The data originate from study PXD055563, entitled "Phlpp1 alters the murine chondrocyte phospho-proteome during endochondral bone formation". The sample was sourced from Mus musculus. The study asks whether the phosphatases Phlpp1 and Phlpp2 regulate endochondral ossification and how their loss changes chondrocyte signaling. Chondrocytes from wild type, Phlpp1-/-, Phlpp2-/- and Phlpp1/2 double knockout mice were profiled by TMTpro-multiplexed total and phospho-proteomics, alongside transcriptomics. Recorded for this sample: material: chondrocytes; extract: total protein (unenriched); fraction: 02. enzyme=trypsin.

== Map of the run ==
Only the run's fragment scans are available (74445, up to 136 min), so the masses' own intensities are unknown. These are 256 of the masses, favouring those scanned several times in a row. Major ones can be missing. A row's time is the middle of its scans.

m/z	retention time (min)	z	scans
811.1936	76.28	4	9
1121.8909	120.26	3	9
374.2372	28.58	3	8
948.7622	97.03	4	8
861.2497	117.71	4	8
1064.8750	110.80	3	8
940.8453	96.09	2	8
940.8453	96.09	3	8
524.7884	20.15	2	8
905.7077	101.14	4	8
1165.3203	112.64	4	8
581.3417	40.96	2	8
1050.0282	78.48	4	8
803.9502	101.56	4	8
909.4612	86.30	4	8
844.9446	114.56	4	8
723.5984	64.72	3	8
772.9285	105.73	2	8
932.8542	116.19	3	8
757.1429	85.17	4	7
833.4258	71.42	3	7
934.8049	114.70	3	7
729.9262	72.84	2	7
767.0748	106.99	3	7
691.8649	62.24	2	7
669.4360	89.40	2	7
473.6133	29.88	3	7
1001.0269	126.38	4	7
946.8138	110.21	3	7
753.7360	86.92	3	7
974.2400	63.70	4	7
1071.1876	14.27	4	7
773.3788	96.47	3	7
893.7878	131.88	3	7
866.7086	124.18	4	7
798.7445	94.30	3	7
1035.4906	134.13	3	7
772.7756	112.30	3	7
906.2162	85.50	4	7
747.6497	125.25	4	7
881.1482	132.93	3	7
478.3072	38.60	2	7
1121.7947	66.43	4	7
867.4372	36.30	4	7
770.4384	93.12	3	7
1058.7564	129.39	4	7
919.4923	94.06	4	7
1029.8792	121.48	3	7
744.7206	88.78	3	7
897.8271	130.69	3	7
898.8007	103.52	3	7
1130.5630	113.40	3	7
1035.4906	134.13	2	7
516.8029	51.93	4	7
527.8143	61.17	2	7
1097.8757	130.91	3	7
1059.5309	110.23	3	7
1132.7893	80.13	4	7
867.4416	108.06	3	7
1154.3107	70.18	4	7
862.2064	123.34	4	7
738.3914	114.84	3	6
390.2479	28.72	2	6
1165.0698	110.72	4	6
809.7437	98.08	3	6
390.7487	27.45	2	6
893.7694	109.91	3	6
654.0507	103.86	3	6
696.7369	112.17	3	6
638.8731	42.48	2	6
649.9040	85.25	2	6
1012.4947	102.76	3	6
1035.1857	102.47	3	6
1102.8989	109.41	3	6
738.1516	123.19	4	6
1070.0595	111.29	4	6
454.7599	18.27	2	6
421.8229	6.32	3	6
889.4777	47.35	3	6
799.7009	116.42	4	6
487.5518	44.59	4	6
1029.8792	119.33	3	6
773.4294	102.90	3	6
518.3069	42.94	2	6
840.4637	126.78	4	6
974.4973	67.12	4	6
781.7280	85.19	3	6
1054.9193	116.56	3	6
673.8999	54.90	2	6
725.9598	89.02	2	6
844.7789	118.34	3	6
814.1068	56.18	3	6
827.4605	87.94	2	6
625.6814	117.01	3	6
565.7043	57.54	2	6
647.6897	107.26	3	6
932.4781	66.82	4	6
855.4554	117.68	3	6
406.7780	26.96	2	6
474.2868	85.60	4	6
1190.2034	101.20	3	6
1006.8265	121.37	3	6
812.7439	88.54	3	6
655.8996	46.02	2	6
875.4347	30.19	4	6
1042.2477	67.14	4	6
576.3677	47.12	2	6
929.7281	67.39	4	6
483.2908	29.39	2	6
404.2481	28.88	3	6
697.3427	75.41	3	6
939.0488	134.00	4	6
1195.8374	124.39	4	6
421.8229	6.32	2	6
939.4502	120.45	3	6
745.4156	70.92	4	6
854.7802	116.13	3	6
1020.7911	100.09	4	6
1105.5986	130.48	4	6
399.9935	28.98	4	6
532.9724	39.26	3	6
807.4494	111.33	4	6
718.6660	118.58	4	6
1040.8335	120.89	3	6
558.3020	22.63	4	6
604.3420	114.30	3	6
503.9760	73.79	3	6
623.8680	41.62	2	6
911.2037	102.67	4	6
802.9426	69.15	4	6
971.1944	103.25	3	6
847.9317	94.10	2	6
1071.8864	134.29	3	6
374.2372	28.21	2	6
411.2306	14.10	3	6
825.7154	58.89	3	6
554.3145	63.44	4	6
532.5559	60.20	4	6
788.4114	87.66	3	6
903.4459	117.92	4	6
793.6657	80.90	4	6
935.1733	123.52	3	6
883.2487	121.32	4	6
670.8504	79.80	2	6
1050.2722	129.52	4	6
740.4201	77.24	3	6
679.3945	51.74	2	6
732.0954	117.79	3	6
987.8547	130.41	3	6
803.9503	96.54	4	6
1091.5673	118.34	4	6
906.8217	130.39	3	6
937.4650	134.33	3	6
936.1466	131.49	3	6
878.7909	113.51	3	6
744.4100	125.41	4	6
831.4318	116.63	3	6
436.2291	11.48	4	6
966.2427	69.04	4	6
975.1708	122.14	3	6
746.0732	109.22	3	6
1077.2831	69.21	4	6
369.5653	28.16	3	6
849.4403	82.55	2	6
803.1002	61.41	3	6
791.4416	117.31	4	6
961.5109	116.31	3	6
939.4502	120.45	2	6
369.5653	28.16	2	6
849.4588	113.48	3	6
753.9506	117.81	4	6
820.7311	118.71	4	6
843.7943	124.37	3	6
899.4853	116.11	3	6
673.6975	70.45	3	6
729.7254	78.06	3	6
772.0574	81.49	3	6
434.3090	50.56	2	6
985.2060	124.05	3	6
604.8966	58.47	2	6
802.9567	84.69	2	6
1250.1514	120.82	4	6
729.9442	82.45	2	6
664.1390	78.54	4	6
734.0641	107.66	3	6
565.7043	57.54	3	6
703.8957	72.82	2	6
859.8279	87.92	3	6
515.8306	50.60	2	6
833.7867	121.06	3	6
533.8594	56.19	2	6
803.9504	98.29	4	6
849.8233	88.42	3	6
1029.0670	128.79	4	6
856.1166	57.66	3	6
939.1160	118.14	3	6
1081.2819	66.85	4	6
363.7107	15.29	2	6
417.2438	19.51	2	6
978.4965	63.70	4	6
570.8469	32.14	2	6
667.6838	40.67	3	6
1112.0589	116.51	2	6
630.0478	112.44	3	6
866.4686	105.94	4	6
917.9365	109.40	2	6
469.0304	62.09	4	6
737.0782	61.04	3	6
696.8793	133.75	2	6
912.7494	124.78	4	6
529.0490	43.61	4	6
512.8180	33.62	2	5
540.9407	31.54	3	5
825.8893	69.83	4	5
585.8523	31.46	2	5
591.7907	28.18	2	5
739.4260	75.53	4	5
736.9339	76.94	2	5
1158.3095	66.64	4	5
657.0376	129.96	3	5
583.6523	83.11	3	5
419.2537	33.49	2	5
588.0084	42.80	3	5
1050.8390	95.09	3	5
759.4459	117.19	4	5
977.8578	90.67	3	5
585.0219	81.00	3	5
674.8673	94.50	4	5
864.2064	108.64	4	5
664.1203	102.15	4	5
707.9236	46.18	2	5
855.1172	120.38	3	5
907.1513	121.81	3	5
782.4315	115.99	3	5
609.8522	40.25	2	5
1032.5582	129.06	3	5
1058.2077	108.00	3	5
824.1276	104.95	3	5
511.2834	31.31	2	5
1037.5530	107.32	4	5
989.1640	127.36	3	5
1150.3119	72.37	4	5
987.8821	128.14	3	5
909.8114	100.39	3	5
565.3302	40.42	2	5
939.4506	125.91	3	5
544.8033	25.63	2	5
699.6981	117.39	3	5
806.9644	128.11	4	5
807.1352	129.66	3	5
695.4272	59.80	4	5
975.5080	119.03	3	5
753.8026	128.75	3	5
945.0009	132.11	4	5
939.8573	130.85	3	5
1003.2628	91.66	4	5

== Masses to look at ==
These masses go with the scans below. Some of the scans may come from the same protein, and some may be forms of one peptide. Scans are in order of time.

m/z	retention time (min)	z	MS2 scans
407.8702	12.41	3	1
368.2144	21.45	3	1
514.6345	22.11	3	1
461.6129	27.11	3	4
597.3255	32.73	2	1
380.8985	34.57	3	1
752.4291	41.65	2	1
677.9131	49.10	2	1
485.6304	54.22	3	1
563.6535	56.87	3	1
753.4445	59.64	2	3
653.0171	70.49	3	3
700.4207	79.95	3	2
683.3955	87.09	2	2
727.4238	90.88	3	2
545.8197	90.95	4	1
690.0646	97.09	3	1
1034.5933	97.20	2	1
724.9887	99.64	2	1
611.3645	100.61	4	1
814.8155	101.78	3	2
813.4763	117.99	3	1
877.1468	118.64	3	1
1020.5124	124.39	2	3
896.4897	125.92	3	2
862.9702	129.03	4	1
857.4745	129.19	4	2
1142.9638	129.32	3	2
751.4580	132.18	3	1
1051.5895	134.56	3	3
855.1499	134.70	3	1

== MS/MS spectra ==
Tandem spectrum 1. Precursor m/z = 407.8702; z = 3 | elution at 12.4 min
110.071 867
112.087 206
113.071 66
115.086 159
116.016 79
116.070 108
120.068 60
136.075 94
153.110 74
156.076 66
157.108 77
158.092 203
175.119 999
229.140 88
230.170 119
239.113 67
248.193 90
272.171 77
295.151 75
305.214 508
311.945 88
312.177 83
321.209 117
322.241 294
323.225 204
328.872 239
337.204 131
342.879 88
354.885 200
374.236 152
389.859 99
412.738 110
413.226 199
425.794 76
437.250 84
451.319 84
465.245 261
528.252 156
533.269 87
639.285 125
Proposed sequence: (tmtpro)-C(cam)TQDTHR 0.99
Protein: Isoform HK1-SB of Hexokinase-1 (Hk1, P17710-2)
Assignments: 175.119 -> y1, 110.071 -> immonium H, 305.214 -> whole tag, 465.245 -> b1, 112.087 -> immonium R-NH3, 158.092 -> y1-NH3, 413.226 -> y3, 528.252 -> y4, 639.285 -> y5-NH3, 437.250 -> a1, 312.177 -> y2, 157.108 -> y1-H2O, 295.151 -> y2-NH3, 239.113 -> internal TH

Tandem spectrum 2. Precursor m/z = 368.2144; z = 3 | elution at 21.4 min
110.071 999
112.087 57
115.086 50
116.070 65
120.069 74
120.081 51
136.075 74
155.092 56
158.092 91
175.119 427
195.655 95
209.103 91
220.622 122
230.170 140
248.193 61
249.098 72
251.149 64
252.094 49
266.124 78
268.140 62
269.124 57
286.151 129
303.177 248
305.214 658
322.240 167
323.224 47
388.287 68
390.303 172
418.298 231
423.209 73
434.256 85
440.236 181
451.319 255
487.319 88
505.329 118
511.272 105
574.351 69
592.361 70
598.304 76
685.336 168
Proposed sequence: (tmtpro)-ISSAHQR 0.99
Protein: Vesicle-trafficking protein SEC22a (Sec22a, Q8BH47)
Assignments: 110.071 -> immonium H, 305.214 -> whole tag, 175.119 -> y1, 303.177 -> y2, 418.298 -> b1, 440.236 -> y3, 390.303 -> a1, 685.336 -> y6, 286.151 -> y2-NH3, 220.622 -> y3^2, 505.329 -> b2, 511.272 -> y4, 158.092 -> y1-NH3, 209.103 -> internal AH, 487.319 -> b2-H2O, 266.124 -> internal HQ, 598.304 -> y5, 423.209 -> y3-NH3, 592.361 -> b3, 574.351 -> b3-H2O, 112.087 -> immonium R-NH3

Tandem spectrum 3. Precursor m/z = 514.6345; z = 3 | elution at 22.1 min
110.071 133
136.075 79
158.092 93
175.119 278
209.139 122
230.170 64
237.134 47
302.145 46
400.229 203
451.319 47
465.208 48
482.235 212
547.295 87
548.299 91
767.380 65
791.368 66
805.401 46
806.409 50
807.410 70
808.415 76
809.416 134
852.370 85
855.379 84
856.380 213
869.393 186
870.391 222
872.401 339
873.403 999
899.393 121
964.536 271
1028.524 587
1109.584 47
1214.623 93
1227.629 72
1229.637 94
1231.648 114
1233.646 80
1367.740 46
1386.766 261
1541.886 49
Proposed sequence: (tmtpro)-RQESQASK(tmtpro) 0.60; alternatively none of these 0.40
Protein: Cytosolic arginine sensor for mTORC1 subunit 1 (Castor1, Q9CWQ8), if the peptide is right
Assignments: 1541.886 -> precursor, 451.319 -> y1

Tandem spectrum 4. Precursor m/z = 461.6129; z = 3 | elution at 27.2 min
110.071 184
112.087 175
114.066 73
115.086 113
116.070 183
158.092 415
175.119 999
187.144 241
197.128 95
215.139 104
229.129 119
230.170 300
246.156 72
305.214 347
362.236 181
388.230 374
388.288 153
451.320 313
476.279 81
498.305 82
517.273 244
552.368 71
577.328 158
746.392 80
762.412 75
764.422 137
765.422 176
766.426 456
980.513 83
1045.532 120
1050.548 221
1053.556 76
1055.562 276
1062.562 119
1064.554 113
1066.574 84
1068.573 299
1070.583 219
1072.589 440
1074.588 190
Proposed sequence: (tmtpro)-K(tmtpro)EEAAAR 0.98
Protein: E3 ubiquitin-protein ligase ZNF598 (Znf598, Q80YR4)
Assignments: 175.119 -> y1, 158.092 -> y1-NH3, 388.230 -> y4, 305.214 -> whole tag, 517.273 -> y5, 112.087 -> immonium R-NH3, 229.129 -> y2-NH3, 498.305 -> b3^2, 246.156 -> y2

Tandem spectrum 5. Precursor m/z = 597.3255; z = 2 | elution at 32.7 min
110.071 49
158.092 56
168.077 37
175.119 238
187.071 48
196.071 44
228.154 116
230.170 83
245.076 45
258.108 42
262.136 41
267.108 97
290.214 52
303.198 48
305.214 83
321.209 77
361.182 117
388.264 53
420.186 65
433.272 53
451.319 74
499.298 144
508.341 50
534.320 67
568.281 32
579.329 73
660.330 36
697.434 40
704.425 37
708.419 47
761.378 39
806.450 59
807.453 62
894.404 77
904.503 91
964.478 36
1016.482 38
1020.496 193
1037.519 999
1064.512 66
Proposed sequence: (tmtpro)-QTLGEGER 0.98
Protein: SLIT-ROBO Rho GTPase-activating protein 3 (Srgap3, Q812A2)
Assignments: 175.119 -> y1, 361.182 -> y3, 305.214 -> whole tag, 534.320 -> b2, 158.092 -> y1-NH3, 433.272 -> b1, 761.378 -> y7, 704.425 -> b4, 660.330 -> y6

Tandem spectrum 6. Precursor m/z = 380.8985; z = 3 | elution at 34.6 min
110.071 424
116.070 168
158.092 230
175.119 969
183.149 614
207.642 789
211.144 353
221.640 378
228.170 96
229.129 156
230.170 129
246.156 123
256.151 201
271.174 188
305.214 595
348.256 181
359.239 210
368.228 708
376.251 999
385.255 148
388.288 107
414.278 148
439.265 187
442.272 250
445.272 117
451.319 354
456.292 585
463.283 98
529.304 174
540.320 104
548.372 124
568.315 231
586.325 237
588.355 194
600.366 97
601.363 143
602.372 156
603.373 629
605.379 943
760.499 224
Proposed sequence: (tmtpro)-HSGVPLAR 0.99
Protein: HEAT repeat-containing protein 1 (Heatr1, G3X9B1)
Assignments: 175.119 -> y1, 305.214 -> whole tag, 456.292 -> y4, 110.071 -> immonium H, 221.640 -> b1^2, 442.272 -> b1, 586.325 -> b3, 568.315 -> b3-H2O, 158.092 -> y1-NH3, 359.239 -> y3, 256.151 -> b2-H2O^2, 439.265 -> y4-NH3, 529.304 -> b2, 229.129 -> y2-NH3, 414.278 -> a1, 246.156 -> y2

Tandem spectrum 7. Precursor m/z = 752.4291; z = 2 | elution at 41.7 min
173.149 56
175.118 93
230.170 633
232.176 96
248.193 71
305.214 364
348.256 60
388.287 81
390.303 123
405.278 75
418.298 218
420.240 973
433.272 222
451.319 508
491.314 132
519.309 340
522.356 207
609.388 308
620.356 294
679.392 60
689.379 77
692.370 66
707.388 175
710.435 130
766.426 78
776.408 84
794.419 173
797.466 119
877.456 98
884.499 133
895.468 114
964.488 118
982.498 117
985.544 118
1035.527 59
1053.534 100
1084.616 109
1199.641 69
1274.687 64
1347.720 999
Proposed sequence: (tmtpro)-DVTSSTSAK(tmtpro) 0.99
Protein: UPF0688 protein C1orf174 homolog (Q80WR5)
Assignments: 420.240 -> b1, 451.319 -> y1, 305.214 -> whole tag, 519.309 -> b2, 609.388 -> y3, 620.356 -> b3, 522.356 -> y2, 707.388 -> b4, 794.419 -> b5, 884.499 -> y6, 491.314 -> a2, 710.435 -> y4, 797.466 -> y5, 964.488 -> b7-H2O, 985.544 -> y7, 982.498 -> b7, 895.468 -> b6, 1084.616 -> y8, 1053.534 -> b8, 877.456 -> b6-H2O, 776.408 -> b5-H2O, 766.426 -> a5, 689.379 -> b4-H2O, 679.392 -> a4, 1035.527 -> b8-H2O

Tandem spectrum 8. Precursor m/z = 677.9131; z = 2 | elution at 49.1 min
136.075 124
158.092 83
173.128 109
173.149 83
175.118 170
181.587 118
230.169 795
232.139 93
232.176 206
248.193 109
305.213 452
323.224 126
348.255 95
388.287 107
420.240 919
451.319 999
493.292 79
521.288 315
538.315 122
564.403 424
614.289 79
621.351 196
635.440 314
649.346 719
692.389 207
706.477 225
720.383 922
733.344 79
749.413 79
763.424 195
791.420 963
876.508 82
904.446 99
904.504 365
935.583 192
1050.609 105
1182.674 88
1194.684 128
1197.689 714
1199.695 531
Proposed sequence: (tmtpro)-DTQAAIK(tmtpro) 0.99
Protein: TOX high mobility group box family member 4 (Tox4, Q8BU11) (or a close relative)
Assignments: 451.319 -> y1, 791.420 -> b5, 720.383 -> b4, 420.240 -> b1, 649.346 -> b3, 305.213 -> whole tag, 564.403 -> y2, 904.504 -> b6, 521.288 -> b2, 635.440 -> y3, 706.477 -> y4, 692.389 -> a4, 621.351 -> a3, 763.424 -> a5, 935.583 -> y6, 876.508 -> a6, 493.292 -> a2

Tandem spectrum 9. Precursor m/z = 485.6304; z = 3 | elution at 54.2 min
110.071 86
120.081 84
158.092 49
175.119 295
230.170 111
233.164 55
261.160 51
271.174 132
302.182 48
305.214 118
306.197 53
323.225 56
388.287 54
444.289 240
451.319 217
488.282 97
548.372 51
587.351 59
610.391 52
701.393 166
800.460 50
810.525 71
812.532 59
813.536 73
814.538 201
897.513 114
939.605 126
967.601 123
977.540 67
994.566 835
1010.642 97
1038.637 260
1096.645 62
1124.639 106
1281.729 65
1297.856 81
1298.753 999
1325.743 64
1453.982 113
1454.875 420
Proposed sequence: (tmtpro)-RPPVNVAIER 0.99
Protein: Ribonuclease P protein subunit p30 (Rpp30, O88796)
Assignments: 994.566 -> y9, 1454.875 -> precursor, 175.119 -> y1, 1038.637 -> b7, 701.393 -> y6, 271.174 -> b2-NH3^2, 939.605 -> a6, 967.601 -> b6, 305.214 -> whole tag, 897.513 -> y8, 488.282 -> y4, 1010.642 -> a7, 977.540 -> y9-NH3, 587.351 -> y5, 800.460 -> y7, 158.092 -> y1-NH3

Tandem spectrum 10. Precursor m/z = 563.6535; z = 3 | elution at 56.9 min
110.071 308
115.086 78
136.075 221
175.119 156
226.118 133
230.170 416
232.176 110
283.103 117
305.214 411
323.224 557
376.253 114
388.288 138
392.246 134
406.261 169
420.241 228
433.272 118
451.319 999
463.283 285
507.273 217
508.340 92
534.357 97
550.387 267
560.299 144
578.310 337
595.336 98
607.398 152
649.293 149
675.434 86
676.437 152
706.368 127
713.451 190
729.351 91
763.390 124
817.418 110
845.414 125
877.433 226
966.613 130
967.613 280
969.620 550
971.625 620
Proposed sequence: (tmtpro)-N(deam)SAQGNVYVK(tmtpro) 0.99
Protein: RNA-binding protein 39 (Rbm39, Q8VH51)
Assignments: 451.319 -> y1, 305.214 -> whole tag, 578.310 -> b3, 550.387 -> y2, 420.241 -> b1, 877.433 -> b6, 136.075 -> immonium Y, 507.273 -> b2, 713.451 -> y3, 560.299 -> b3-H2O, 392.246 -> a1, 706.368 -> b4, 763.390 -> b5

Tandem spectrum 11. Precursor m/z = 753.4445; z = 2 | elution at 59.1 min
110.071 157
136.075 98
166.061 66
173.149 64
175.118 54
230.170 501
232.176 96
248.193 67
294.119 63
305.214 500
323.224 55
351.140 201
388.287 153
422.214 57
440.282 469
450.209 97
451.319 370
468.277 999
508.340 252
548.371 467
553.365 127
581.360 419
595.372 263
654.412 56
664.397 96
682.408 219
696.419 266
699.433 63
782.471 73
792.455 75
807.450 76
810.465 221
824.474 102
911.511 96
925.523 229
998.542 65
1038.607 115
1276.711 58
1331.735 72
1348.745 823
Proposed sequence: (tmtpro)-YLTQTSGK(tmtpro) 0.99
Protein: Glutathione peroxidase 7 (Gpx7, Q99LJ6)
Assignments: 468.277 -> b1, 305.214 -> whole tag, 440.282 -> a1, 581.360 -> b2, 451.319 -> y1, 696.419 -> y4, 595.372 -> y3, 508.340 -> y2, 925.523 -> y6, 810.465 -> b4, 682.408 -> b3, 553.365 -> a2, 1038.607 -> y7, 824.474 -> y5, 136.075 -> immonium Y, 911.511 -> b5, 664.397 -> b3-H2O, 807.450 -> y5-NH3, 792.455 -> b4-H2O, 782.471 -> a4, 998.542 -> b6, 654.412 -> a3

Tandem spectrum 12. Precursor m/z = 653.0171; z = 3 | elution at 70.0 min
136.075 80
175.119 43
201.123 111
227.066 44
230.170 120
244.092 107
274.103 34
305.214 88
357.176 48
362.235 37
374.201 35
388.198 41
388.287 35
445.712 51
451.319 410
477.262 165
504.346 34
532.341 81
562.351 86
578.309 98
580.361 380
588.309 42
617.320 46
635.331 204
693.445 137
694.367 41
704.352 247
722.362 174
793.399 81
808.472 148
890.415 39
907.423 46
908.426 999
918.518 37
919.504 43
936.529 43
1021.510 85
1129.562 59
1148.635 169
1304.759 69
Proposed sequence: (tmtpro)-GDTGSADIQDLEK(tmtpro) 0.99
Protein: Signal recognition particle receptor subunit beta (Srprb, P47758)
Assignments: 908.426 -> b7, 451.319 -> y1, 580.361 -> y2, 704.352 -> b5-H2O, 635.331 -> b4, 722.362 -> b5, 477.262 -> b2, 808.472 -> y4, 693.445 -> y3, 244.092 -> internal QD, 578.309 -> b3, 305.214 -> whole tag, 562.351 -> y2-H2O, 1021.510 -> b8, 793.399 -> b6, 357.176 -> internal DIQ, 617.320 -> b4-H2O, 919.504 -> y5-NH3, 936.529 -> y5, 694.367 -> a5, 890.415 -> b7-H2O, 918.518 -> y5-H2O, 362.235 -> b1, 274.103 -> internal DTG

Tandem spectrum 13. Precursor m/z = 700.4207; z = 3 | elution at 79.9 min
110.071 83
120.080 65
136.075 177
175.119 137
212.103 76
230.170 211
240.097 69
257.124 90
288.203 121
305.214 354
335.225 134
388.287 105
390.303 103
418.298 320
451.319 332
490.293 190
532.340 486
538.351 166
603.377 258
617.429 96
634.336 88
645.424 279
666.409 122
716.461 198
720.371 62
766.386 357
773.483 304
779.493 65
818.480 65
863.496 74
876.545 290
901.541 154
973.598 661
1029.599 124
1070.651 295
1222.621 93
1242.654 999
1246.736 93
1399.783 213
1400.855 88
Proposed sequence: (tmtpro)-INLQQQPPPLQSK(tmtpro) 0.99
Protein: TOX high mobility group box family member 4 (Tox4, Q8BU11)
Assignments: 973.598 -> y6, 532.340 -> b2, 305.214 -> whole tag, 451.319 -> y1, 418.298 -> b1, 773.483 -> b4, 1070.651 -> y7, 876.545 -> y5, 645.424 -> b3, 538.351 -> y2, 901.541 -> b5, 1029.599 -> b6, 666.409 -> y3, 390.303 -> a1, 617.429 -> a3, 257.124 -> internal QQ, 779.493 -> y4

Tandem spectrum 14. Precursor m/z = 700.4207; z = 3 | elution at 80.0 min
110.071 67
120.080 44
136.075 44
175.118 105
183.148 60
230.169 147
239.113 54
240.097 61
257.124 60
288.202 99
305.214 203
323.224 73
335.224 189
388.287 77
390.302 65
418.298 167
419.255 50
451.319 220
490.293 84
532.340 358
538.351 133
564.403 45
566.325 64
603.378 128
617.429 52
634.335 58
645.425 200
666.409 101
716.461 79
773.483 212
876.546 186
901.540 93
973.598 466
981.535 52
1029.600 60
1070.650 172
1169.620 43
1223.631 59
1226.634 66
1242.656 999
The same precursor as scan 13 and at about the same time. Shared peaks include scan 13's b5, b6, y1, y2, y3, y5, y6 and y7.
Proposed sequence: (tmtpro)-INLQQQPPPLQSK(tmtpro) 0.99
Protein: TOX high mobility group box family member 4 (Tox4, Q8BU11)
Assignments: 973.598 -> y6, 532.340 -> b2, 451.319 -> y1, 773.483 -> b4, 305.214 -> whole tag, 645.425 -> b3, 876.546 -> y5, 1070.650 -> y7, 418.298 -> b1, 538.351 -> y2, 666.409 -> y3, 901.540 -> b5, 390.302 -> a1, 1029.600 -> b6, 257.124 -> internal QQ, 617.429 -> a3

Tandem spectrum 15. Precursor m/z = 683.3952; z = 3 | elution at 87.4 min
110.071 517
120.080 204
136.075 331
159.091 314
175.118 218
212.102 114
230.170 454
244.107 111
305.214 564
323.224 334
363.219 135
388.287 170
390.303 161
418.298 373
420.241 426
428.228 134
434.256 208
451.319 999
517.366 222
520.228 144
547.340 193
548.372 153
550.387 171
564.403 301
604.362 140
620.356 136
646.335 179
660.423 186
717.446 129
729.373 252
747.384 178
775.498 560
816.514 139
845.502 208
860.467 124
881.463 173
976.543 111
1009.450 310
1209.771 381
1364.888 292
Proposed sequence: (tmtpro)-EIGLQMHEELLK(tmtpro) 0.99
Protein: SLIT-ROBO Rho GTPase-activating protein 3 (Srgap3, Q812A2)
Assignments: 451.319 -> y1, 305.214 -> whole tag, 110.071 -> immonium H, 564.403 -> y2, 845.502 -> b5, 434.256 -> b1, 547.340 -> b2, 604.362 -> b3, 717.446 -> b4, 976.543 -> b6

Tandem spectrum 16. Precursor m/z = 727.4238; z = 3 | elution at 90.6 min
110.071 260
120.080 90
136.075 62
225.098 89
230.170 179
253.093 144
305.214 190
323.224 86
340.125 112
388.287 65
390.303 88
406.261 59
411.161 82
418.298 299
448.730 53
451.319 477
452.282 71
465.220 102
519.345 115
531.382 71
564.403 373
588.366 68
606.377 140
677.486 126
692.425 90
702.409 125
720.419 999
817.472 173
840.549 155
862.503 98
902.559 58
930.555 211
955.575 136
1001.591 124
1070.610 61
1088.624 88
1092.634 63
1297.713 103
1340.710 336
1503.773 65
Proposed sequence: (tmtpro)-LTSNPLASHDYILK(tmtpro) 0.99
Protein: Endoplasmic reticulum-Golgi intermediate compartment protein 1 (Ergic1, Q9DC16)
Assignments: 720.419 -> b4, 451.319 -> y1, 564.403 -> y2, 1340.710 -> b10, 418.298 -> b1, 110.071 -> immonium H, 930.555 -> b6, 305.214 -> whole tag, 817.472 -> b5, 840.549 -> y4, 253.093 -> internal HD, 606.377 -> b3, 955.575 -> y5, 677.486 -> y3, 702.409 -> b4-H2O, 1001.591 -> b7, 519.345 -> b2, 340.125 -> internal SHD, 692.425 -> a4, 225.098 -> internal SH, 1088.624 -> b8, 390.303 -> a1, 411.161 -> internal ASHD, 588.366 -> b3-H2O, 1503.773 -> b11, 1092.634 -> y6, 136.075 -> immonium Y, 1070.610 -> b8-H2O, 902.559 -> a6

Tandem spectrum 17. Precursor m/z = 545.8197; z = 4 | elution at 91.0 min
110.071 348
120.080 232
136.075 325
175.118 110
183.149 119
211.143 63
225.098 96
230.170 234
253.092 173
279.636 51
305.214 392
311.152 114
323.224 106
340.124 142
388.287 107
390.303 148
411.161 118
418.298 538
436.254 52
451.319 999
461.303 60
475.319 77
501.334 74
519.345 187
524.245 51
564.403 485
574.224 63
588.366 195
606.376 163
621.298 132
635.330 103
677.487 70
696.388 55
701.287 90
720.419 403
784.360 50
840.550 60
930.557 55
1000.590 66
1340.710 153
The same neutral mass as scan 16, at another charge and at about the same time. Shared peaks include scan 16's b3, b4, b6, b10, y1, y2, y3 and y4.
Proposed sequence: (tmtpro)-LTSNPLASHDYILK(tmtpro) 0.99
Protein: Endoplasmic reticulum-Golgi intermediate compartment protein 1 (Ergic1, Q9DC16)
Assignments: 451.319 -> y1, 418.298 -> b1, 564.403 -> y2, 720.419 -> b4, 305.214 -> whole tag, 110.071 -> immonium H, 136.075 -> immonium Y, 588.366 -> b3-H2O, 519.345 -> b2, 253.092 -> internal HD, 606.376 -> b3, 1340.710 -> b10, 390.303 -> a1, 340.124 -> internal SHD, 621.298 -> internal PLASHD, 183.149 -> internal PL-CO, 411.161 -> internal ASHD, 225.098 -> internal SH, 501.334 -> b2-H2O, 677.487 -> y3, 211.143 -> internal PL, 840.550 -> y4, 930.557 -> b6

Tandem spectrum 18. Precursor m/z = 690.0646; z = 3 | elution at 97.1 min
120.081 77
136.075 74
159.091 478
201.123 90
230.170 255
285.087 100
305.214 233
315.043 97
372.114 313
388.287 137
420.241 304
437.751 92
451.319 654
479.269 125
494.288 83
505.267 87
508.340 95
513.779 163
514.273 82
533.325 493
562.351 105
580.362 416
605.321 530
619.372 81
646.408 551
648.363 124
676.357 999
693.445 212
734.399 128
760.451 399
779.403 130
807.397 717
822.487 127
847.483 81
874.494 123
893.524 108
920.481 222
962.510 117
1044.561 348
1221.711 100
Proposed sequence: (tmtpro)-DIINNTSLAELEK(tmtpro) 0.99
Protein: Poly(A)-specific ribonuclease PARN (Parn, Q8VDG3)
Assignments: 451.319 -> y1, 646.408 -> b3, 533.325 -> b2, 580.362 -> y2, 760.451 -> b4, 1044.561 -> b7-H2O, 420.241 -> b1, 305.214 -> whole tag, 693.445 -> y3, 822.487 -> y4, 874.494 -> b5, 893.524 -> y5, 562.351 -> y2-H2O

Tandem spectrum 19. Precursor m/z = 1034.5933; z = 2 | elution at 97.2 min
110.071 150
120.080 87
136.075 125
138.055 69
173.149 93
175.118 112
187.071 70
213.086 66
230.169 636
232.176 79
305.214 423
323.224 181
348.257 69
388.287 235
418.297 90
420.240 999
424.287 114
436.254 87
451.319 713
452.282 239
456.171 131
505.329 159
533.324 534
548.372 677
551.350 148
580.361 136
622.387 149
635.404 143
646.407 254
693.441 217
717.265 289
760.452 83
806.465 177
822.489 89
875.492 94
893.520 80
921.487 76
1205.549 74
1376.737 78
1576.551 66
Same neutral mass as scan 18, in a different charge state and at about the same time. Shared peaks include scan 18's b2, b3, b4, y1, y2, y3, y4 and y5.
Proposed sequence: (tmtpro)-DIINNTSLAELEK(tmtpro) 0.99
Protein: Poly(A)-specific ribonuclease PARN (Parn, Q8VDG3)
Assignments: 420.240 -> b1, 451.319 -> y1, 533.324 -> b2, 305.214 -> whole tag, 646.407 -> b3, 693.441 -> y3, 505.329 -> a2, 580.361 -> y2, 822.489 -> y4, 760.452 -> b4, 893.520 -> y5

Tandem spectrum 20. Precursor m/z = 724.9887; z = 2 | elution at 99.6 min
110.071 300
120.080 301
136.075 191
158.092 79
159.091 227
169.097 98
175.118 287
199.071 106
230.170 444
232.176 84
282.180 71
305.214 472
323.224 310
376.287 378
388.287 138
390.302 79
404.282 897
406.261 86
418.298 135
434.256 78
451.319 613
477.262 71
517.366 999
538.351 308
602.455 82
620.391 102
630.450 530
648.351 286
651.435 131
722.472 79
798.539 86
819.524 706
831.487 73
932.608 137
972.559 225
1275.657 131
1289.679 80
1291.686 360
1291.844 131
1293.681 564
Proposed sequence: (tmtpro)-VLLPAISK(tmtpro) 0.99
Protein: HEAT repeat-containing protein 1 (Heatr1, G3X9B1)
Assignments: 517.366 -> b2, 404.282 -> b1, 819.524 -> y5, 451.319 -> y1, 630.450 -> b3, 305.214 -> whole tag, 376.287 -> a1, 538.351 -> y2, 932.608 -> y6, 651.435 -> y3, 169.097 -> internal PA, 798.539 -> b5, 602.455 -> a3, 722.472 -> y4, 282.180 -> internal LPA

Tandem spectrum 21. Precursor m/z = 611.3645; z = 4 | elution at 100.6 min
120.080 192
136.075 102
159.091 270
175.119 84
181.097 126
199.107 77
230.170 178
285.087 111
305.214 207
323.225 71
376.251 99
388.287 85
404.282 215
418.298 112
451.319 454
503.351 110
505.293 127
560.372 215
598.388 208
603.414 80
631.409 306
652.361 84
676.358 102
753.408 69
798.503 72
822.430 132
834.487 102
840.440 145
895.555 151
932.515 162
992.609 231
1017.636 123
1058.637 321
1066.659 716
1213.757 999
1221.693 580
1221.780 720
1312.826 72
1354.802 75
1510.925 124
Proposed sequence: (tmtpro)-VVGAWDPTVPVAEIK(tmtpro)PR 0.99
Protein: Glutathione peroxidase 7 (Gpx7, Q99LJ6)
Assignments: 1213.757 -> y8, 631.409 -> b4, 159.091 -> immonium W, 404.282 -> b1, 560.372 -> b3, 305.214 -> whole tag, 932.515 -> b6, 1510.925 -> y11, 1017.636 -> y6, 503.351 -> b2, 175.119 -> y1, 603.414 -> a4, 1312.826 -> y9

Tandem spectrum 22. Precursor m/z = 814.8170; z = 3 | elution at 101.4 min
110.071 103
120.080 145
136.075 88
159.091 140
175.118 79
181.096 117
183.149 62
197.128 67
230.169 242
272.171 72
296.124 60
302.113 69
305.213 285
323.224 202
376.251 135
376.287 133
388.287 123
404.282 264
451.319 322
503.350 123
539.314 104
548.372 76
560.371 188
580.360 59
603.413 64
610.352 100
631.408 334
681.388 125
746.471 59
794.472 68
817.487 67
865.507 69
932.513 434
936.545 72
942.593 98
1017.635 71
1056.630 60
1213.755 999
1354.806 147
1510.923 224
Same neutral mass as scan 21, at another charge. Shared peaks include that scan's b2, b3, b4, b6, y1, y6, y8 and y11.
Proposed sequence: (tmtpro)-VVGAWDPTVPVAEIK(tmtpro)PR 0.99
Protein: Glutathione peroxidase 7 (Gpx7, Q99LJ6)
Assignments: 1213.755 -> y8, 932.513 -> b6, 631.408 -> b4, 305.213 -> whole tag, 404.282 -> b1, 1510.923 -> y11, 560.371 -> b3, 159.091 -> immonium W, 376.287 -> a1, 503.350 -> b2, 942.593 -> internal PVAEIK(tmtpro), 175.118 -> y1, 272.171 -> y2, 1017.635 -> y6, 302.113 -> internal WD, 197.128 -> internal VP, 817.487 -> b5, 603.413 -> a4, 746.471 -> internal AEIK(tmtpro)

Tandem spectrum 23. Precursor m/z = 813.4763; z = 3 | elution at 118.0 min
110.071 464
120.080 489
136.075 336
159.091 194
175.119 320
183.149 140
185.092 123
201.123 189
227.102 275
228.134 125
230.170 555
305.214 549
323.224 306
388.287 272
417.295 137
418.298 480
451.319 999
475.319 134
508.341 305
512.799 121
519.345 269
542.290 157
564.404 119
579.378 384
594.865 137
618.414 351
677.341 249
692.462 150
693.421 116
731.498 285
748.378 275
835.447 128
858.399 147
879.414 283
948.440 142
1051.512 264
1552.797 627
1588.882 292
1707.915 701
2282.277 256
Proposed sequence: (tmtpro)-LTVLPPELGNLDLTGQK(tmtpro), carrying a sodium ion in place of a proton (+21.982 Da) at an undetermined site 0.40; alternatively none of these 0.60
Protein: Ras suppressor protein 1 (Rsu1, Q01730), if the peptide is right
Assignments: 451.319 -> y1, 1707.915 -> y13, 305.214 -> whole tag, 418.298 -> b1, 579.378 -> y2, 618.414 -> b3, 1588.882 -> b12, 731.498 -> b4, 519.345 -> b2

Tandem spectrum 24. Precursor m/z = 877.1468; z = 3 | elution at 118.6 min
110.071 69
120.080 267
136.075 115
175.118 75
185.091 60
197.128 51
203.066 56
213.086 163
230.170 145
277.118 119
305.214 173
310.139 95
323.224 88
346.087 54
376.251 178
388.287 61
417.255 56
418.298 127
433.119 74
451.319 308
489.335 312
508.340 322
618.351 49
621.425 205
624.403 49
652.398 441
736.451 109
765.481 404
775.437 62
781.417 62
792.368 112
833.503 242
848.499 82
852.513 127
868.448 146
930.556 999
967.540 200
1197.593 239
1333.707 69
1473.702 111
Proposed sequence: (tmtpro)-ALYLSDN(deam)DFEILPPDIGK(tmtpro) 0.95
Protein: Ras suppressor protein 1 (Rsu1, Q01730)
Assignments: 930.556 -> y6, 652.398 -> b3, 765.481 -> b4, 508.340 -> y2, 489.335 -> b2, 451.319 -> y1, 120.080 -> immonium F, 833.503 -> y5, 1197.593 -> b8, 621.425 -> y3, 967.540 -> b6, 376.251 -> b1, 305.214 -> whole tag, 213.086 -> internal PD, 852.513 -> b5, 277.118 -> internal FE, 136.075 -> immonium Y, 1473.702 -> b10, 736.451 -> y4, 310.139 -> internal PPD, 433.119 -> internal SDN(deam)D, 185.091 -> internal PD-CO, 203.066 -> internal SD, 417.255 -> y5^2, 346.087 -> internal DN(deam)D, 624.403 -> a3

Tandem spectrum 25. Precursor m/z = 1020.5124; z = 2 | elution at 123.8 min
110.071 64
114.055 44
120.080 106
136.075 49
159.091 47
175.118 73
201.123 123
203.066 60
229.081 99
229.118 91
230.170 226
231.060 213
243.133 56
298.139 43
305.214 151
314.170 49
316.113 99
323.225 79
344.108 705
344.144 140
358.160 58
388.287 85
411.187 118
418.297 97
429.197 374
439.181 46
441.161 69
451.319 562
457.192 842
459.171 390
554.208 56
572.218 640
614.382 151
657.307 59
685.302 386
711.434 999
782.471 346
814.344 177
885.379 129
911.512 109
Proposed sequence: (ac)-ADDIDIEAMLEAPYK(tmtpro) 0.99
Protein: RNA-binding protein 39 (Rbm39, Q8VH51)
Assignments: 711.434 -> y3, 457.192 -> b4, 344.108 -> b3, 572.218 -> b5, 451.319 -> y1, 459.171 -> internal DDID, 685.302 -> b6, 429.197 -> a4, 782.471 -> y4, 231.060 -> internal DD, 814.344 -> b7, 305.214 -> whole tag, 614.382 -> y2, 344.144 -> internal DDI, 885.379 -> b8, 201.123 -> internal DI-CO, 911.512 -> y5, 229.081 -> b2, 316.113 -> a3, 229.118 -> internal DI, 203.066 -> internal DD-CO, 657.307 -> a6, 358.160 -> internal DIE, 554.208 -> b5-H2O, 243.133 -> internal IE, 314.170 -> internal IEA, 136.075 -> immonium Y, 439.181 -> b4-H2O, 114.055 -> b1, 298.139 -> internal EAP

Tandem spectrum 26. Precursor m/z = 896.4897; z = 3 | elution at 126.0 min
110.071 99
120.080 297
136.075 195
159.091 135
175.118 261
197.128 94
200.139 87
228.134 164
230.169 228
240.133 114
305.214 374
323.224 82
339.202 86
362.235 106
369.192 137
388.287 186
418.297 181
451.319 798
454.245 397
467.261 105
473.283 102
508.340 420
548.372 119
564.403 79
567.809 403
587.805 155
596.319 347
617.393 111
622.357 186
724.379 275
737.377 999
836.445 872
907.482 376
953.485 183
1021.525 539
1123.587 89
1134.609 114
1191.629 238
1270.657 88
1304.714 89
Proposed sequence: (tmtpro)-GPYDVANLGLLFGLSENDGK(tmtpro) 0.99
Protein: Ribonuclease P protein subunit p30 (Rpp30, O88796)
Assignments: 737.377 -> b4, 836.445 -> b5, 451.319 -> y1, 1021.525 -> b7, 508.340 -> y2, 907.482 -> b6, 305.214 -> whole tag, 120.080 -> immonium F, 1191.629 -> b9, 136.075 -> immonium Y, 622.357 -> b3, 953.485 -> y6, 228.134 -> internal NL, 1134.609 -> b8, 362.235 -> b1, 1304.714 -> b10, 1123.587 -> y8, 1270.657 -> y9, 200.139 -> internal NL-CO

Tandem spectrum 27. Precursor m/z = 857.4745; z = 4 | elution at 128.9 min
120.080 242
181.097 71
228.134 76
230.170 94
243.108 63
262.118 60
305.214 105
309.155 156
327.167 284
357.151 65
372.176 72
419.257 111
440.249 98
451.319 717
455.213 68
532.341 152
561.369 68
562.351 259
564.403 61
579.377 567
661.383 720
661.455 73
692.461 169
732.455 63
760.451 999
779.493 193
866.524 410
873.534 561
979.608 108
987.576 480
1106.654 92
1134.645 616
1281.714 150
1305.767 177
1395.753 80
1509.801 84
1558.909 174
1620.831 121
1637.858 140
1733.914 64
Proposed sequence: (tmtpro)-NLEVLNFFNNQIEELPTQISSLQK(tmtpro) 0.99
Protein: Ras suppressor protein 1 (Rsu1, Q01730)
Assignments: 760.451 -> b4, 661.383 -> b3, 451.319 -> y1, 1134.645 -> b7, 579.377 -> y2, 873.534 -> b5, 987.576 -> b6, 866.524 -> y5, 327.167 -> internal PTQ, 562.351 -> y2-NH3, 120.080 -> immonium F, 779.493 -> y4, 1305.767 -> y9, 692.461 -> y3, 309.155 -> internal PTQ-H2O, 532.341 -> b2, 1281.714 -> b8, 1637.858 -> b11, 1620.831 -> b11-NH3, 419.257 -> b1, 979.608 -> y6, 305.214 -> whole tag, 440.249 -> internal LPTQ, 1106.654 -> a7, 1509.801 -> b10, 1395.753 -> b9, 228.134 -> internal LN, 372.176 -> internal IEE, 561.369 -> y2-H2O, 357.151 -> internal NNQ, 1733.914 -> b12-NH3, 732.455 -> a4, 243.108 -> internal NQ, 262.118 -> internal NF

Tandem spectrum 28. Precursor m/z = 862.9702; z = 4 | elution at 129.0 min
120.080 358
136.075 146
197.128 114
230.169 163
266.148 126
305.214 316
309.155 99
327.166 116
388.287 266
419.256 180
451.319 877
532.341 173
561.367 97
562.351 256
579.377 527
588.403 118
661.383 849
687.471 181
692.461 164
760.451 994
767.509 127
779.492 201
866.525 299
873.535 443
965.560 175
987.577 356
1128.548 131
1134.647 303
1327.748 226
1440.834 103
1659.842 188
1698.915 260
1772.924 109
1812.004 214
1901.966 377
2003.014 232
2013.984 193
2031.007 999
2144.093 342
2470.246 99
Relative to scan 27, the neutral mass is about 21.98 Da heavier. The peaks in common include scan 27's b5, b6, b7, y1, y2, y3, y4 and y5.
Proposed sequence: (tmtpro)-NLEVLNFFNNQIEELPTQISSLQK(tmtpro), carrying a sodium ion in place of a proton (+21.982 Da) at an undetermined site 0.90
Protein: Ras suppressor protein 1 (Rsu1, Q01730)
Assignments: 2031.007 -> b14, 760.451 -> b4, 451.319 -> y1, 661.383 -> b3, 579.377 -> y2, 873.535 -> b5, 1901.966 -> b13, 120.080 -> immonium F, 987.577 -> b6, 2144.093 -> b15, 305.214 -> whole tag, 1134.647 -> b7, 866.525 -> y5, 1698.915 -> y12, 562.351 -> y2-NH3, 2003.014 -> a14, 1812.004 -> y13, 779.492 -> y4, 2013.984 -> b14-NH3, 419.256 -> b1, 532.341 -> b2, 692.461 -> y3, 327.166 -> internal PTQ, 309.155 -> internal PTQ-H2O, 2470.246 -> b18, 561.367 -> y2-H2O

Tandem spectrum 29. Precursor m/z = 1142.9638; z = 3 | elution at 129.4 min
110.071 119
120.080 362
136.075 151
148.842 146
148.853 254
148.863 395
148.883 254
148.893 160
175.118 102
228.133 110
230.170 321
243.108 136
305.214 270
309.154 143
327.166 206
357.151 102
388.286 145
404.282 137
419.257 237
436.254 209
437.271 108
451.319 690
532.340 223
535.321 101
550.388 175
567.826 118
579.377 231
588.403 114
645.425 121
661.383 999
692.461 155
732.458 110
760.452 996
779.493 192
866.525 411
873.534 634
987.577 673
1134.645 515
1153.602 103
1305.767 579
Same neutral mass as scan 27, at another charge. The peaks in common include that scan's b6, b7, y1, y2, y3, y4, y5 and y9.
Proposed sequence: (tmtpro)-NLEVLNFFNNQIEELPTQISSLQK(tmtpro) 0.99
Protein: Ras suppressor protein 1 (Rsu1, Q01730)
Assignments: 661.383 -> b3, 760.452 -> b4, 451.319 -> y1, 987.577 -> b6, 873.534 -> b5, 1305.767 -> y9, 1134.645 -> b7, 866.525 -> y5, 120.080 -> immonium F, 305.214 -> whole tag, 419.257 -> b1, 579.377 -> y2, 532.340 -> b2, 327.166 -> internal PTQ, 779.493 -> y4, 692.461 -> y3, 309.154 -> internal PTQ-H2O, 243.108 -> internal NQ, 732.458 -> a4, 228.133 -> internal LN, 357.151 -> internal NNQ

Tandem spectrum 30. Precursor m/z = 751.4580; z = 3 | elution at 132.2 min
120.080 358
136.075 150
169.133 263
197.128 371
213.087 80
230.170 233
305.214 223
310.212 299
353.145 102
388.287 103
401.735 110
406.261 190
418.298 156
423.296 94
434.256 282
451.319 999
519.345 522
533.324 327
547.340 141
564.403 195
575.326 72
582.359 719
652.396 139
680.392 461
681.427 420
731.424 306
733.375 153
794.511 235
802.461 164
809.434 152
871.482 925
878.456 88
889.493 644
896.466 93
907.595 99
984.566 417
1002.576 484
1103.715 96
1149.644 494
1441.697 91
Proposed sequence: (tmtpro)-TLPDASLFPVLLVMK(tmtpro) 0.99
Protein: Toll-like receptor 2 (Tlr2, Q9QUN7)
Assignments: 451.319 -> y1, 871.482 -> b6-H2O, 582.359 -> y2, 889.493 -> b6, 519.345 -> b2, 1149.644 -> b8, 1002.576 -> b7, 681.427 -> y3, 984.566 -> b7-H2O, 197.128 -> internal PV, 120.080 -> immonium F, 731.424 -> b4, 310.212 -> internal PVL, 169.133 -> internal PV-CO, 794.511 -> y4, 305.214 -> whole tag, 406.261 -> b1, 802.461 -> b5, 907.595 -> y5, 1103.715 -> y7, 423.296 -> internal PVLL, 213.087 -> internal PD

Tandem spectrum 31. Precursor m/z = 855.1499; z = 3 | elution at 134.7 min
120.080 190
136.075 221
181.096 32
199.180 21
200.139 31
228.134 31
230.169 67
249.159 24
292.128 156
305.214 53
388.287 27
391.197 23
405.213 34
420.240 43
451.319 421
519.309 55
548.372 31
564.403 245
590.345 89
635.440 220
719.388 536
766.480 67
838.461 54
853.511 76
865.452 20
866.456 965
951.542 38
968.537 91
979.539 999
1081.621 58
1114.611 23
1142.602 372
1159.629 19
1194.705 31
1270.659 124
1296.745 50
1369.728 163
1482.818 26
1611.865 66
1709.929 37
Proposed sequence: (tmtpro)-DVAEFLYQVLIDSMALK(tmtpro) 0.99
Protein: Signal recognition particle receptor subunit beta (Srprb, P47758)
Assignments: 979.539 -> b6, 866.456 -> b5, 719.388 -> b4, 451.319 -> y1, 1142.602 -> b7, 564.403 -> y2, 136.075 -> immonium Y, 635.440 -> y3, 120.080 -> immonium F, 1369.728 -> b9, 292.128 -> internal YQ, 1270.659 -> b8, 968.537 -> y6, 590.345 -> b3, 853.511 -> y5, 766.480 -> y4, 1081.621 -> y7, 519.309 -> b2, 838.461 -> a5, 305.214 -> whole tag, 420.240 -> b1, 951.542 -> a6, 405.213 -> internal LYQ, 1194.705 -> y8, 200.139 -> internal QV-CO, 228.134 -> internal QV, 1482.818 -> b10, 391.197 -> internal YQV, 1114.611 -> a7

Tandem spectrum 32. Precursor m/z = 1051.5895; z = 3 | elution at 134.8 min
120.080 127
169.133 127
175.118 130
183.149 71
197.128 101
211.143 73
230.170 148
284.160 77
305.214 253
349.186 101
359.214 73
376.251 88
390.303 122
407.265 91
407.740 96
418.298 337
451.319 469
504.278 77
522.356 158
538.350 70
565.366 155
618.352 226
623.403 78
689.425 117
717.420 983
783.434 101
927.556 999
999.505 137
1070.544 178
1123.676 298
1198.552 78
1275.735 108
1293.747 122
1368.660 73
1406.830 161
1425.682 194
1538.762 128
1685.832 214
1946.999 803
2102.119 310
Proposed sequence: (tmtpro)-AQNVPLPVSTLVEFVIAATDC(cam)TAK(tmtpro) 0.90
Protein: Alpha-2-HS-glycoprotein (Ahsg, P29699)
Assignments: 927.556 -> b6, 717.420 -> b4, 451.319 -> y1, 1123.676 -> b8, 305.214 -> whole tag, 618.352 -> b3, 1070.544 -> y7, 1406.830 -> b11-H2O, 522.356 -> y2, 999.505 -> y6, 120.080 -> immonium F, 169.133 -> internal VP-CO, 1293.747 -> b10-H2O, 689.425 -> a4, 197.128 -> internal VP, 783.434 -> y4, 407.265 -> internal VPLP, 376.251 -> b1, 623.403 -> y3, 284.160 -> internal PVS, 211.143 -> internal PL, 183.149 -> internal PL-CO

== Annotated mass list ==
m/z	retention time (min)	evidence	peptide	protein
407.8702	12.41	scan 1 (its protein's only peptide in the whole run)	(tmtpro)-C(cam)TQDTHR	Hk1 (rests on one peptide)
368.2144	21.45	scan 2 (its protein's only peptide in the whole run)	(tmtpro)-ISSAHQR	Sec22a (rests on one peptide)
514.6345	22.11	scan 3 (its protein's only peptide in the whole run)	(tmtpro)-RQESQASK(tmtpro) (uncertain)	Castor1, if the peptide is right (rests on one peptide)
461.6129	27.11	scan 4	(tmtpro)-K(tmtpro)EEAAAR	Znf598
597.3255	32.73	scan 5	(tmtpro)-QTLGEGER	Srgap3
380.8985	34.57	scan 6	(tmtpro)-HSGVPLAR	Heatr1
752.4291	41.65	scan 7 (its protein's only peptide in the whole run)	(tmtpro)-DVTSSTSAK(tmtpro)	UPF0688 protein C1orf174 homolog (Q80WR5) (rests on one peptide)
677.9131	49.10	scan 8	(tmtpro)-DTQAAIK(tmtpro)	Tox4 (or a close relative)
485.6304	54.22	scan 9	(tmtpro)-RPPVNVAIER	Rpp30
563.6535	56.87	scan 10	(tmtpro)-N(deam)SAQGNVYVK(tmtpro)	Rbm39
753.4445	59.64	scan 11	(tmtpro)-YLTQTSGK(tmtpro)	Gpx7
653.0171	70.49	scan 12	(tmtpro)-GDTGSADIQDLEK(tmtpro)	Srprb
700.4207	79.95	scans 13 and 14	(tmtpro)-INLQQQPPPLQSK(tmtpro)	Tox4
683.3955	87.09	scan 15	(tmtpro)-EIGLQMHEELLK(tmtpro)	Srgap3
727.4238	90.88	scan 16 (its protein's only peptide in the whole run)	(tmtpro)-LTSNPLASHDYILK(tmtpro)	Ergic1 (rests on one peptide)
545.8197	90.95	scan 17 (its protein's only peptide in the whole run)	(tmtpro)-LTSNPLASHDYILK(tmtpro)	Ergic1 (rests on one peptide)
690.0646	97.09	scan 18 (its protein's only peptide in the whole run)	(tmtpro)-DIINNTSLAELEK(tmtpro)	Parn (rests on one peptide)
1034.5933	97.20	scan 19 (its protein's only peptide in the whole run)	(tmtpro)-DIINNTSLAELEK(tmtpro)	Parn (rests on one peptide)
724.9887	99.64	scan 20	(tmtpro)-VLLPAISK(tmtpro)	Heatr1
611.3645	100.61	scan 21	(tmtpro)-VVGAWDPTVPVAEIK(tmtpro)PR	Gpx7
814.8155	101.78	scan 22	(tmtpro)-VVGAWDPTVPVAEIK(tmtpro)PR	Gpx7
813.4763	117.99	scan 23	(tmtpro)-LTVLPPELGNLDLTGQK(tmtpro), carrying a sodium ion in place of a proton (+21.982 Da) at an undetermined site (only a guess)	Rsu1, if the peptide is right
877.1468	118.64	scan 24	(tmtpro)-ALYLSDN(deam)DFEILPPDIGK(tmtpro)	Rsu1
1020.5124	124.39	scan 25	(ac)-ADDIDIEAMLEAPYK(tmtpro)	Rbm39
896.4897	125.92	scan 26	(tmtpro)-GPYDVANLGLLFGLSENDGK(tmtpro)	Rpp30
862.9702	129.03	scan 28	(tmtpro)-NLEVLNFFNNQIEELPTQISSLQK(tmtpro) + a sodium ion in place of a proton (+21.982 Da) (site open)	Rsu1
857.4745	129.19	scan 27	(tmtpro)-NLEVLNFFNNQIEELPTQISSLQK(tmtpro)	Rsu1
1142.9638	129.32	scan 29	(tmtpro)-NLEVLNFFNNQIEELPTQISSLQK(tmtpro)	Rsu1
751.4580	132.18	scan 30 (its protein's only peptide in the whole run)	(tmtpro)-TLPDASLFPVLLVMK(tmtpro)	Tlr2 (rests on one peptide)
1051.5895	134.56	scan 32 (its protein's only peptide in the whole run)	(tmtpro)-AQNVPLPVSTLVEFVIAATDC(cam)TAK(tmtpro)	Ahsg (rests on one peptide)
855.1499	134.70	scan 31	(tmtpro)-DVAEFLYQVLIDSMALK(tmtpro)	Srprb

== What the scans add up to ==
- Scans 5 and 15: 2 peptides of SLIT-ROBO Rho GTPase-activating protein 3 (Srgap3, Q812A2). These scans cover residues 144-155 and 465-472 of its 1099 residues.
- Scans 6 and 20: 2 peptides of HEAT repeat-containing protein 1 (Heatr1, G3X9B1). These scans cover residues 168-175 and 1820-1827 of its 2143 residues.
- Scans 8, 13 and 14: 2 peptides of TOX high mobility group box family member 4 (Tox4, Q8BU11). These scans cover residues 236-242 and 480-492 of its 619 residues. 1 of the peptides could also come from a close relative.
- Scans 9 and 26: 2 peptides of Ribonuclease P protein subunit p30 (Rpp30, O88796). These scans cover residues 139-148 and 199-218 of its 268 residues.
- Scans 10 and 25: 2 peptides of RNA-binding protein 39 (Rbm39, Q8VH51). These scans cover residues 2-16 and 468-477 of its 530 residues.
- Scans 11, 21 and 22: 2 peptides of Glutathione peroxidase 7 (Gpx7, Q99LJ6). These scans cover residues 130-137 and 154-170 of its 186 residues.
- Scans 12 and 31: 2 peptides of Signal recognition particle receptor subunit beta (Srprb, P47758). These scans cover residues 152-168 and 251-263 of its 269 residues.
- Scans 24, 27, 28 and 29: 2 peptides of Ras suppressor protein 1 (Rsu1, Q01730). These scans cover residues 64-87 and 138-155 of its 277 residues. Scan 23 may belong here too.